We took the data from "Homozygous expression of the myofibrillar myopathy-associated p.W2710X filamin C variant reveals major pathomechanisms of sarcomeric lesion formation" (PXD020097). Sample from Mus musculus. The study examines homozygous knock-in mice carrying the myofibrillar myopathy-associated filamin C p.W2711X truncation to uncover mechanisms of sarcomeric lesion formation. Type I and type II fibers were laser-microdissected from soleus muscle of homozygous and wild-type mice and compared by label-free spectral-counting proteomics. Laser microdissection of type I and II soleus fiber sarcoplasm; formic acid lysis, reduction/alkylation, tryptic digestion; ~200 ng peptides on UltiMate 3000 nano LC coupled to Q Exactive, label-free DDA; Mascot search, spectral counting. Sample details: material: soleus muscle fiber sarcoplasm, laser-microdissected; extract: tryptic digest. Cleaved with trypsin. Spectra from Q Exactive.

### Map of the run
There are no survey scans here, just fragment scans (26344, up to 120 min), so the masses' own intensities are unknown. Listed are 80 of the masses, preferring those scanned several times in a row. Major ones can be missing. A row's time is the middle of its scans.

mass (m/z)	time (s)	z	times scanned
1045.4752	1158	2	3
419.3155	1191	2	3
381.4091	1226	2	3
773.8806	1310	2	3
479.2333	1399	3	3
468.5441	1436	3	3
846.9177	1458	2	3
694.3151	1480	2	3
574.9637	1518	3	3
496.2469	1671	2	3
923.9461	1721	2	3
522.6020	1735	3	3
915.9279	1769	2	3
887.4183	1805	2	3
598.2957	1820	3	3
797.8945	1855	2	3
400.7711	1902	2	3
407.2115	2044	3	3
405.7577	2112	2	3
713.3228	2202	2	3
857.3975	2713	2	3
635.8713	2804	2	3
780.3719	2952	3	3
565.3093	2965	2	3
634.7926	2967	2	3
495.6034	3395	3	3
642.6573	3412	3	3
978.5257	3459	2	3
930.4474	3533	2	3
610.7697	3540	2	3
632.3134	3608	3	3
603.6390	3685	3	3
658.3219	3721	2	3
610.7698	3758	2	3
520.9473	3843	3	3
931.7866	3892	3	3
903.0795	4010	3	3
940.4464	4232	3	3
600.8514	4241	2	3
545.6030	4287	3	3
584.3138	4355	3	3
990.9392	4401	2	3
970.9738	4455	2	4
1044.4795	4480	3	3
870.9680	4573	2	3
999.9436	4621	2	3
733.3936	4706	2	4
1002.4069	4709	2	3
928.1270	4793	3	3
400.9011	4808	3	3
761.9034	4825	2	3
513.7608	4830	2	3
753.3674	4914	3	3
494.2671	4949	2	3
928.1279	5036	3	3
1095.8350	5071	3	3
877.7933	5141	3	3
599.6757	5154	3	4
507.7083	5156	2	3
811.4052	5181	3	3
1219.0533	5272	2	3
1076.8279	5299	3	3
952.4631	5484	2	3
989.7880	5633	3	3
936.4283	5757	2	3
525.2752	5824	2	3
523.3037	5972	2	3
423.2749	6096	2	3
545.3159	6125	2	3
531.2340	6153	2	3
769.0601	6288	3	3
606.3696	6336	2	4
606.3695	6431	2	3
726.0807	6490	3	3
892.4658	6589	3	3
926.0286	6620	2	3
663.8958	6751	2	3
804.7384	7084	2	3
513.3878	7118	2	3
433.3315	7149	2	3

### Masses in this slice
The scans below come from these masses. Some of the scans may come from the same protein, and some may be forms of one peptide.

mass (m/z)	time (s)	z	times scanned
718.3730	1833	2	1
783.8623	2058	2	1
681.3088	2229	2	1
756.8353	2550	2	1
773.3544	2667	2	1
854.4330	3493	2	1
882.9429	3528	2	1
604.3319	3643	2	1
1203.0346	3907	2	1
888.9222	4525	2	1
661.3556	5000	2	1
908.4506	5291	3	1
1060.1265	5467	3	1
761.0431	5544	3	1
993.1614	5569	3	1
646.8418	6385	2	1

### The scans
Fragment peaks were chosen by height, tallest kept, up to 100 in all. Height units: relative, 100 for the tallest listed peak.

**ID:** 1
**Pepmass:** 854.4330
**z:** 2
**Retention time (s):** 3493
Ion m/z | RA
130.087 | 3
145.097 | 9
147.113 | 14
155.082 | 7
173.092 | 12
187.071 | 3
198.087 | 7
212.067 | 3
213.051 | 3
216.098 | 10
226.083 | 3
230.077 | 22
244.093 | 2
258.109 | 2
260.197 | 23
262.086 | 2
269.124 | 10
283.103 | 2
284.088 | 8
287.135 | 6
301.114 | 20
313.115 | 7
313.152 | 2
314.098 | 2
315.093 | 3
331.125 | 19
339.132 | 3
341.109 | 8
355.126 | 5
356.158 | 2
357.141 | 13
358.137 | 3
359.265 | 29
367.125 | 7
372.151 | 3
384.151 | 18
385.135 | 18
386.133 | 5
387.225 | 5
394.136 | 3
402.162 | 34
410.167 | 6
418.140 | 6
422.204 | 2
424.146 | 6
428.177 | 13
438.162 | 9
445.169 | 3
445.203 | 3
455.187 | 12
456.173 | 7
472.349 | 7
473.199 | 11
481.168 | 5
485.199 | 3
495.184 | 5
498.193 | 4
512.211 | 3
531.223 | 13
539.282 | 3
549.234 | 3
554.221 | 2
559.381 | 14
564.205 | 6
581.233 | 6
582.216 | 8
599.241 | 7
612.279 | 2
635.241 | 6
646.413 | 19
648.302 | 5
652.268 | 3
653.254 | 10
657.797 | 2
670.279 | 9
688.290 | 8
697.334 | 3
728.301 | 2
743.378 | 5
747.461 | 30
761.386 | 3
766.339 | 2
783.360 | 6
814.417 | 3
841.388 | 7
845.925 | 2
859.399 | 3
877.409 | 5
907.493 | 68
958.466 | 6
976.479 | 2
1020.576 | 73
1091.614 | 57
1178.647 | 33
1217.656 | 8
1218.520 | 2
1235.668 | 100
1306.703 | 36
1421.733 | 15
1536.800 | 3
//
Marked peaks: 147.113 = y1, 260.197 = y2, 359.265 = y3, 472.349 = y4, 559.381 = y5, 646.413 = y6, 747.461 = y7, 907.493 = y8, 1020.576 = y9, 1091.614 = y10, 1178.647 = y11, 1235.668 = y12, 1306.703 = y13, 1421.733 = y14, 173.092 = b2, 287.135 = b3, 402.162 = b4, 473.199 = b5, 688.290 = b8, 130.087 = y1-17, 1217.656 = y12-18, 155.082 = b2-18, 269.124 = b3-18, 384.151 = b4-18, 385.135 = b4-17, 455.187 = b5-18, 456.173 = b5-17, 512.211 = b6-18, 599.241 = b7-18, 670.279 = b8-18, 783.360 = b9-18, 145.097 = a2, 445.203 = a5, 845.925 = p-17^2+, 187.071 = DA internal, 198.087 = TN-18 internal, 216.098 = TN internal, 230.077 = ND internal, 244.093 = DAG internal, 262.086 = C[+57.0215]T internal, 301.114 = NDA internal, 313.115 = TND-18 internal, 331.125 = TND internal, 358.137 = NDAG internal, 387.225 = SSIV internal
Likeliest peptide: ATNDAGSALC[+57.0215]TSSIVIK (very high)
Protein: Titin (Ttn, A2ASS6)

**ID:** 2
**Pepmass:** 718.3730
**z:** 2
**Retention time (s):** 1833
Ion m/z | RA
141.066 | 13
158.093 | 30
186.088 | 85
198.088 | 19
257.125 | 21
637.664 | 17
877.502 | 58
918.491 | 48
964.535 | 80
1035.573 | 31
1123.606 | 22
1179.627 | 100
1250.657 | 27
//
Marked peaks: 877.502 = y8, 964.535 = y9, 1035.573 = y10, 1179.627 = y12, 1250.657 = y13, 186.088 = b2, 257.125 = b3, 158.093 = a2
Likeliest peptide: NAAGSASSSTSLK[+27.9949]VK (very low); or NAAGSASSSTSLKVK[+27.9949] (very low)
Protein: Titin (Ttn, A2ASS6), if the peptide is right

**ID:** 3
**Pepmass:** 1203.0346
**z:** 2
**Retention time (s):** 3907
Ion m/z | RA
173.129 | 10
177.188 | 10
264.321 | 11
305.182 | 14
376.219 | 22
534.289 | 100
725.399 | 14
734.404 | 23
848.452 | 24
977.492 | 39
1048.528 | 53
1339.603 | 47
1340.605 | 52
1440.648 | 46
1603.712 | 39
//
Marked peaks: 305.182 = y3, 376.219 = y4, 534.289 = y6, 734.404 = y8, 848.452 = y9, 977.492 = y10, 1048.528 = y11, 1339.603 = y13, 1440.648 = y14, 1603.712 = y15, 1340.605 = y13 13C
Likeliest peptide: VSINDSGEYTC[+57.0215]MAENSIGTAASK (high)
Protein: Titin (Ttn, A2ASS6)

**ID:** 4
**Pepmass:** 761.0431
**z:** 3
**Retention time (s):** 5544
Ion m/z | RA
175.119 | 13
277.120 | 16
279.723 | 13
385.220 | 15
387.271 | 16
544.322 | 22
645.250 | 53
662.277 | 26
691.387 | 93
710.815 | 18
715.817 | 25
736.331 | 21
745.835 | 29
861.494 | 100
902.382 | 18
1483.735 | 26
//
Marked peaks: 175.119 = y1, 544.322 = y4, 691.387 = y5, 861.494 = y7, 645.250 = b5, 902.382 = b7, 710.815 = b11^2+, 277.120 = EF internal
Likeliest peptide: [+27.9949]-SERDEKEFEELVAFIQQR (very low)
Protein: Titin (Ttn, A2ASS6), if the peptide is right

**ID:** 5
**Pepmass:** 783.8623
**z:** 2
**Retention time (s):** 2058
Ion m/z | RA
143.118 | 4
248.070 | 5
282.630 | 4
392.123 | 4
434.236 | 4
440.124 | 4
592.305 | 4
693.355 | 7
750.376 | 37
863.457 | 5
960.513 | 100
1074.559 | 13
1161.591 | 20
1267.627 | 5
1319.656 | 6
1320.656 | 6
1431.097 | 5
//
Marked peaks: 434.236 = y4, 592.305 = y6, 693.355 = y7, 750.376 = y8, 863.457 = y9, 960.513 = y10, 1074.559 = y11, 1161.591 = y12, 1319.656 = y14, 248.070 = b2, 1320.656 = y14 13C
Likeliest peptide: SC[+57.0215]SASNPLGTASSTAR (very high)
Protein: Titin (Ttn, A2ASS6)

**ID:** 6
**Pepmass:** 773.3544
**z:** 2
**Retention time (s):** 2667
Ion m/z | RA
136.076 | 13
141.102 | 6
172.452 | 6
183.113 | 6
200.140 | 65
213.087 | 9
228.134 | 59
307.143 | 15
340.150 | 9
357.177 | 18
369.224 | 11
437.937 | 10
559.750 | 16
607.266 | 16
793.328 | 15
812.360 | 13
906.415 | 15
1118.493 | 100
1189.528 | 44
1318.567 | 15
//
Marked peaks: 307.143 = y2, 607.266 = y4, 793.328 = y6, 906.415 = y7, 1118.493 = y9, 559.750 = y9^2+, 1189.528 = y10, 1318.567 = y11, 228.134 = b2, 357.177 = b3, 340.150 = b3-17, 200.140 = a2, 213.087 = PD internal, 136.076 = imm. Y
Likeliest peptide: NLEAPDIGEYHC[+57.0215]K (very high)
Protein: Titin (Ttn, A2ASS6)

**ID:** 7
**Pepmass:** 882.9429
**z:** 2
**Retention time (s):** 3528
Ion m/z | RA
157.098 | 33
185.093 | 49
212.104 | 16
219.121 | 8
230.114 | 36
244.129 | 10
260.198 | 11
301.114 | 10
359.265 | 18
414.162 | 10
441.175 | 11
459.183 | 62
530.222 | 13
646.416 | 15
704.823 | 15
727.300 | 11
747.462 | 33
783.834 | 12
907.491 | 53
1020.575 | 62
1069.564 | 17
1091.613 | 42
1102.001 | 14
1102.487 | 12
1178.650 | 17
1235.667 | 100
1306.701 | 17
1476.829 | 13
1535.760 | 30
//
Compared with scan 1, the neutral mass is about 57.02 Da heavier. Recurring here: scan 1's y6, y7, y8, y9, y10, y11, y12 and y13. Shifted by that mass: scan 1's b2 to 230.114, b4 to 459.183, b5 to 530.222.
Marked peaks: 260.198 = y2, 359.265 = y3, 646.416 = y6, 747.462 = y7, 907.491 = y8, 1020.575 = y9, 1091.613 = y10, 1178.650 = y11, 1235.667 = y12, 1306.701 = y13, 1535.760 = y15, 230.114 = b2, 459.183 = b4, 530.222 = b5, 212.104 = b2-18, 441.175 = b4-18, 727.300 = b8-18, 301.114 = NDA internal
Likeliest peptide: [+57.0215]-ATNDAGSALC[+57.0215]TSSIVIK (moderate)
Protein: Titin (Ttn, A2ASS6), if the peptide is right

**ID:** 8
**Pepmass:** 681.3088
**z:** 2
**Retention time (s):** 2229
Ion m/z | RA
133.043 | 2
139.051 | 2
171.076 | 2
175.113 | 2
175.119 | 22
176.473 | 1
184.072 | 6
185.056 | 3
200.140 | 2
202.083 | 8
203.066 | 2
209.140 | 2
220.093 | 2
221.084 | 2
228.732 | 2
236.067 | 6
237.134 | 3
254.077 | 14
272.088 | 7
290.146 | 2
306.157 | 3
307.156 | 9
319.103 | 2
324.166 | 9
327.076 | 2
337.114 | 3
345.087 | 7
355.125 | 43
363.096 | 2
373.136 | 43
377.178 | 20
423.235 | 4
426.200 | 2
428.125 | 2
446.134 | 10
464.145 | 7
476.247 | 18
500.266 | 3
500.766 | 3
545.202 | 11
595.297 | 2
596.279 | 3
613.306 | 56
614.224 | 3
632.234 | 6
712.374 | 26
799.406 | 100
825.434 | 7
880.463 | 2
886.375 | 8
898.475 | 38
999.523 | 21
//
Marked peaks: 175.119 = y1, 290.146 = y2, 377.178 = y3, 476.247 = y4, 613.306 = y5, 712.374 = y6, 799.406 = y7, 898.475 = y8, 999.523 = y9, 500.266 = y9^2+, 203.066 = b2, 363.096 = b3, 464.145 = b4, 886.375 = b8, 595.297 = y5-18, 596.279 = y5-17, 880.463 = y8-18, 185.056 = b2-18, 345.087 = b3-18, 446.134 = b4-18, 545.202 = b5-18, 632.234 = b6-18, 209.140 = VH-28 internal, 237.134 = VH internal, 306.157 = SVH-18 internal, 324.166 = SVH internal, 423.235 = VSVH internal, 133.043 = imm. C(cam), 500.766 = y9^2+ 13C
Likeliest peptide: [+27.9949]-SSC[+57.0215]TVSVHVSDR (high)
Protein: Titin (Ttn, A2ASS6)

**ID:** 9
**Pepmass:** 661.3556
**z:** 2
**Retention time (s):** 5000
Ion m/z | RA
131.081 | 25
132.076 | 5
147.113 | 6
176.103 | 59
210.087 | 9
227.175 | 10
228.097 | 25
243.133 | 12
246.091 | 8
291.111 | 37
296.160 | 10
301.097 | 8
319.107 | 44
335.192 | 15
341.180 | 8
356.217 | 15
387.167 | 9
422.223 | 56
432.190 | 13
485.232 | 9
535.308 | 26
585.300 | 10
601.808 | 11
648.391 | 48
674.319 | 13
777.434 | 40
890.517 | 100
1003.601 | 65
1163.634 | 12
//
Marked peaks: 147.113 = y1, 335.192 = y3, 422.223 = y4, 535.308 = y5, 648.391 = y6, 777.434 = y7, 890.517 = y8, 1003.601 = y9, 1163.634 = y10, 319.107 = b2, 432.190 = b3, 674.319 = b5, 301.097 = b2-18, 131.081 = a1, 291.111 = a2, 227.175 = IL internal, 243.133 = LE internal, 356.217 = ILE internal
Likeliest peptide: [+57.0215]-TC[+57.0215]ILEILSSTK (high)
Protein: Titin (Ttn, A2ASS6)

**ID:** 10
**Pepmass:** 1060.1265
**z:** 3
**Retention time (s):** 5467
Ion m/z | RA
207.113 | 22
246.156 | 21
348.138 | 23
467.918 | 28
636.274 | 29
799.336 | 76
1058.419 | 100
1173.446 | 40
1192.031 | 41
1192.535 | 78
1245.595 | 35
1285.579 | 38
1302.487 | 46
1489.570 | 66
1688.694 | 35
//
Marked peaks: 246.156 = y2, 636.274 = y5, 799.336 = y6, 1058.419 = y9, 1173.446 = y10, 1302.487 = y11, 1688.694 = y15, 1192.031 = y21^2+, 348.138 = b3-18, 1192.535 = y21^2+ 13C
Likeliest peptide: MSFEDSVAILEMHSLSVEDSGDYTC[+57.0215]EAR (high)
Protein: Titin (Ttn, A2ASS6)

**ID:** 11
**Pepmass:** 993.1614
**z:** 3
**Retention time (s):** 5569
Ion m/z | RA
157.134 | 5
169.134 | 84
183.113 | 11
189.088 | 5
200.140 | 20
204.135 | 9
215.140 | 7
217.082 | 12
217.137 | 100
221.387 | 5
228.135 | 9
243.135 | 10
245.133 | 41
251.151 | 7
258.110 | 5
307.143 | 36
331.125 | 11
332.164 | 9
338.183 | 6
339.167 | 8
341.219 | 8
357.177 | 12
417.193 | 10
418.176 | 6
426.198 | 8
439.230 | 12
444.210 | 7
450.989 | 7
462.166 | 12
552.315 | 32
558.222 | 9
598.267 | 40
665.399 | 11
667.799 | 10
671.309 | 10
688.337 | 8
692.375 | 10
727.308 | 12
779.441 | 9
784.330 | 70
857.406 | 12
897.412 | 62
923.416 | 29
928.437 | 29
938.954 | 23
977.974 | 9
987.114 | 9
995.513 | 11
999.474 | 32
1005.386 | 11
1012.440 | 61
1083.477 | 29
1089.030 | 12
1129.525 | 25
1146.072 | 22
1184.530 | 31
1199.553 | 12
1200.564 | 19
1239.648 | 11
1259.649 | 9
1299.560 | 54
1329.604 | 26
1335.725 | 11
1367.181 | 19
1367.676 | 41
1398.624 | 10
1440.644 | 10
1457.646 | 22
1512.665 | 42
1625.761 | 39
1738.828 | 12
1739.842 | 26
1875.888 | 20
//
Marked peaks: 307.143 = y2, 598.267 = y4, 727.308 = y5, 784.330 = y6, 897.412 = y7, 1012.440 = y8, 1083.477 = y9, 1184.530 = y10, 1299.560 = y11, 1398.624 = y12, 1512.665 = y13, 1625.761 = y14, 1738.828 = y15, 1875.888 = y16, 1089.030 = y19^2+, 1367.181 = y24^2+, 245.133 = b2, 332.164 = b3, 688.337 = b6, 1239.648 = b11, 417.193 = y3-18, 418.176 = y3-17, 558.222 = b5-17, 671.309 = b6-17, 217.137 = a2, 189.088 = TS internal, 200.140 = NL-28 internal, 215.140 = LT internal, 217.082 = SE internal, 228.135 = NL internal, 251.151 = IH internal, 331.125 = SEN internal, 338.183 = SIH internal, 339.167 = ENL-18 internal, 341.219 = NLL internal, 357.177 = ENL internal, 439.230 = TSIH internal, 444.210 = SENL internal, 462.166 = MSEN internal, 1367.676 = y24^2+ 13C
Likeliest peptide: IMSENLLTSIHILNVDTADIGEYQC[+57.0215]K (very high)
Protein: Titin (Ttn, A2ASS6)

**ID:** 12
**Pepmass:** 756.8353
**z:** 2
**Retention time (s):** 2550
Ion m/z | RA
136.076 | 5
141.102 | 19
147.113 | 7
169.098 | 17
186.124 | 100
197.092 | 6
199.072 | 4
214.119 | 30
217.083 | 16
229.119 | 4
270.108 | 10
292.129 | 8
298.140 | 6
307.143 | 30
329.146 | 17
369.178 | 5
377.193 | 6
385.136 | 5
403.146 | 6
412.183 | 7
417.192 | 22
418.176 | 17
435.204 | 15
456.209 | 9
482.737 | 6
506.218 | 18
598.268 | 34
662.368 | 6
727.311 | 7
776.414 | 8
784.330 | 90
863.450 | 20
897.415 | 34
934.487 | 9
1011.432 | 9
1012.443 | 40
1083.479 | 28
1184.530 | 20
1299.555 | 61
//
Relative to scan 11, the neutral mass is about 1464.81 Da lighter. The peaks in common include that scan's y4, y5, y6, y7, y8, y9, y10 and y11.
Marked peaks: 147.113 = y1, 307.143 = y2, 435.204 = y3, 598.268 = y4, 727.311 = y5, 784.330 = y6, 897.415 = y7, 1012.443 = y8, 1083.479 = y9, 1184.530 = y10, 1299.555 = y11, 214.119 = b2, 329.146 = b3, 417.192 = y3-18, 418.176 = y3-17, 197.092 = b2-17, 412.183 = b4-18, 186.124 = a2, 199.072 = DT-18 internal, 217.083 = DT internal, 229.119 = DI internal, 292.129 = YQ internal, 403.146 = DTAD internal, 136.076 = imm. Y
Likeliest peptide: NVDTADIGEYQC[+57.0215]K (very high)
Protein: Titin (Ttn, A2ASS6)

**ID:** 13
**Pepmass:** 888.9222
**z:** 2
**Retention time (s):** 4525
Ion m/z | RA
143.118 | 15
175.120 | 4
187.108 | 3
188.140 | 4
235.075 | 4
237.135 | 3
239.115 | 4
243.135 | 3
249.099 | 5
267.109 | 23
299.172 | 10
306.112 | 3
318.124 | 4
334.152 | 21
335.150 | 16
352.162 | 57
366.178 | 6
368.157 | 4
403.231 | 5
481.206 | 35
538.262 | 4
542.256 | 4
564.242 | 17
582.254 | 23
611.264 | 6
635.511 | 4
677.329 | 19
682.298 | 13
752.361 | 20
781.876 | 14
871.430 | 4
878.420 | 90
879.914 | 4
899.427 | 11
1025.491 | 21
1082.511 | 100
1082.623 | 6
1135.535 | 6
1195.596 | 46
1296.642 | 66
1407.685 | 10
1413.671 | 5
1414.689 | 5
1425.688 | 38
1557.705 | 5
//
Marked peaks: 175.120 = y1, 335.150 = y2, 611.264 = y4, 682.298 = y5, 878.420 = y7, 1025.491 = y8, 1082.511 = y9, 1195.596 = y10, 1296.642 = y11, 1425.688 = y12, 781.876 = y13^2+, 352.162 = b3, 481.206 = b4, 582.254 = b5, 752.361 = b7, 899.427 = b8, 318.124 = y2-17, 1407.685 = y12-18, 334.152 = b3-18, 564.242 = b5-18, 677.329 = b6-18, 187.108 = a2, 871.430 = a8, 879.914 = p-18^2+, 237.135 = VH internal, 239.115 = HE-28 internal, 249.099 = HE-18 internal, 267.109 = HE internal, 366.178 = VHE internal, 368.157 = HET internal
Likeliest peptide: DVHETLGFPVAFEC[+57.0215]R (very high)
Protein: Titin (Ttn, A2ASS6)

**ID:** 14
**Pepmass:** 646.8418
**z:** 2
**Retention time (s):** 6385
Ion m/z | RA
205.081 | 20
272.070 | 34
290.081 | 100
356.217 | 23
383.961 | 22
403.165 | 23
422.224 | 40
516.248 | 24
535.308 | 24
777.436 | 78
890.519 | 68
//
Compared with scan 9, this peptide measures about 29.03 Da lighter. Recurring here: that scan's y4, y5, y7 and y8. Moved by the same mass: that scan's b2 to 290.081, b3 to 403.165.
Marked peaks: 422.224 = y4, 535.308 = y5, 777.436 = y7, 890.519 = y8, 290.081 = b2, 403.165 = b3, 516.248 = b4, 272.070 = b2-18, 356.217 = ILE internal
Likeliest peptide: [+27.9949]-TC[+57.0215]ILEILSSTK (high)
Protein: Titin (Ttn, A2ASS6)

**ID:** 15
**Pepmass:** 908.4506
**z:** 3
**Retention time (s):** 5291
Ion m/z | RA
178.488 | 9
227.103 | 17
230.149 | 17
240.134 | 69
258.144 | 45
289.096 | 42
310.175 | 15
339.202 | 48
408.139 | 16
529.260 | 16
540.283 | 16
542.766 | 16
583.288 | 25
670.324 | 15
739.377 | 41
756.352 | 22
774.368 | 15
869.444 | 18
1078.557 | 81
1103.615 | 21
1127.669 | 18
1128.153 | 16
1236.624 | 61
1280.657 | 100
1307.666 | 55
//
Marked peaks: 310.175 = y2, 583.288 = y4, 739.377 = y6, 1078.557 = y9, 1236.624 = y11, 1307.666 = y12, 258.144 = b2, 529.260 = b5, 774.368 = b8, 240.134 = b2-18, 339.202 = b3-18, 756.352 = b8-18, 869.444 = b9-18, 230.149 = a2, 227.103 = PE internal, 289.096 = QC[+57.0215] internal
Likeliest peptide: [+57.0215]-VTVGDSASLQC[+57.0215]QLAGTPEIGVSWYK (low)
Protein: Titin (Ttn, A2ASS6), if the peptide is right

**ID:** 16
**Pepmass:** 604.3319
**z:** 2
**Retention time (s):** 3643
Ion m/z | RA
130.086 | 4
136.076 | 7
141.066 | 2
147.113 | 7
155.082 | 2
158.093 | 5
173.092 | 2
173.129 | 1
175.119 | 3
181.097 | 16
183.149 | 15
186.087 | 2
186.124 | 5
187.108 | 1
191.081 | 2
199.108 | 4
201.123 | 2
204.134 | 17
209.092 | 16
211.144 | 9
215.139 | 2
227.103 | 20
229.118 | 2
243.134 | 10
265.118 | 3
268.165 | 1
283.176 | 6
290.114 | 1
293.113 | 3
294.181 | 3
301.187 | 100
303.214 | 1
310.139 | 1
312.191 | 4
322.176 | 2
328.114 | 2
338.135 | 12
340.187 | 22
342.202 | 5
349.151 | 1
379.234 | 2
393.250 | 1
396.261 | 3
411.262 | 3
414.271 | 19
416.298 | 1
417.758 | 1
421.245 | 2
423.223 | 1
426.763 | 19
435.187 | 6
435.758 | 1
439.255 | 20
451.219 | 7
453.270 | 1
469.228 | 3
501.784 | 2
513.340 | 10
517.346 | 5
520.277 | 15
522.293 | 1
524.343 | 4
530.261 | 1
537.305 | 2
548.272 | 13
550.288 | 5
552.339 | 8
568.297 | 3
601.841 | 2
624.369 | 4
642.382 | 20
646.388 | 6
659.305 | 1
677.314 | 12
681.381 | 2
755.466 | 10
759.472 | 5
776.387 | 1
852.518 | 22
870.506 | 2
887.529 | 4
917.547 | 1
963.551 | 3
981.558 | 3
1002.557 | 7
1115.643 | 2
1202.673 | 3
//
Marked peaks: 147.113 = y1, 204.134 = y2, 301.187 = y3, 414.271 = y4, 513.340 = y5, 642.382 = y6, 755.466 = y7, 852.518 = y8, 426.763 = y8^2+, 981.558 = y9, 227.103 = b2, 130.086 = y1-17, 186.124 = y2-18, 187.108 = y2-17, 283.176 = y3-18, 396.261 = y4-18, 624.369 = y6-18, 417.758 = y8-18^2+, 963.551 = y9-18, 209.092 = b2-18, 338.135 = b3-18, 435.187 = b4-18, 548.272 = b5-18, 677.314 = b6-18, 776.387 = b7-18, 199.108 = a2, 155.082 = PG internal, 183.149 = PL-28 internal, 201.123 = EV-28 internal, 211.144 = PL internal, 215.139 = LE-28 internal, 229.118 = EV internal, 243.134 = LE internal, 268.165 = LPG internal, 322.176 = EPL-18 internal, 340.187 = EPL internal, 342.202 = LEV internal, 439.255 = PLEV internal, 469.228 = EPLE internal, 552.339 = PLEVL internal
Likeliest peptide: EPEPLEVLPGK (very high)
Protein: Titin (Ttn, A2ASS6)
Probable second peptide in the scan: NAYEESLDQLETLKR (3+, m/z 603.64): 175.119 = y1, 186.087 = b2, 303.214 = y2, 349.151 = b3, 416.298 = y3, 517.346 = y4, 646.388 = y5, 759.472 = y6, 887.529 = y7, 1002.557 = y8, 1115.643 = y9, 1202.673 = y10

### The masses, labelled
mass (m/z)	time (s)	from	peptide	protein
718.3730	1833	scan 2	NAAGSASSSTSLK[+27.9949]VK (only a guess)	Ttn, if the peptide is right
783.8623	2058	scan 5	SC[+57.0215]SASNPLGTASSTAR	Ttn
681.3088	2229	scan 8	[+27.9949]-SSC[+57.0215]TVSVHVSDR	Ttn
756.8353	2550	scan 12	NVDTADIGEYQC[+57.0215]K	Ttn
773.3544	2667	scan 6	NLEAPDIGEYHC[+57.0215]K	Ttn
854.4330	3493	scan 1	ATNDAGSALC[+57.0215]TSSIVIK	Ttn
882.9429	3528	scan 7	[+57.0215]-ATNDAGSALC[+57.0215]TSSIVIK (uncertain)	Ttn, if the peptide is right
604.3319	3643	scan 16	EPEPLEVLPGK	Ttn
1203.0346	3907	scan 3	VSINDSGEYTC[+57.0215]MAENSIGTAASK	Ttn
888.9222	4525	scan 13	DVHETLGFPVAFEC[+57.0215]R	Ttn
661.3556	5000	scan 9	[+57.0215]-TC[+57.0215]ILEILSSTK	Ttn
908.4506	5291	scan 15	[+57.0215]-VTVGDSASLQC[+57.0215]QLAGTPEIGVSWYK (only a guess)	Ttn, if the peptide is right
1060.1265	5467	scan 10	MSFEDSVAILEMHSLSVEDSGDYTC[+57.0215]EAR	Ttn
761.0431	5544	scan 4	[+27.9949]-SERDEKEFEELVAFIQQR (only a guess)	Ttn, if the peptide is right
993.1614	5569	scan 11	IMSENLLTSIHILNVDTADIGEYQC[+57.0215]K	Ttn
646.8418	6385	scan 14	[+27.9949]-TC[+57.0215]ILEILSSTK	Ttn

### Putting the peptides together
- Scans 1, 3, 5, 6, 8, 9, 10, 11, 12, 13, 14 and 16: 11 peptides of Titin (Ttn, A2ASS6). These scans cover residues 6786-6796, 6928-6938, 7029-7051, 7134-7149, 7407-7419, 7614-7625, 8012-8026, 8242-8269, 8335-8360 and 9212-9228 of its 35213 residues. Scans 2, 4, 7 and 15 may belong here too.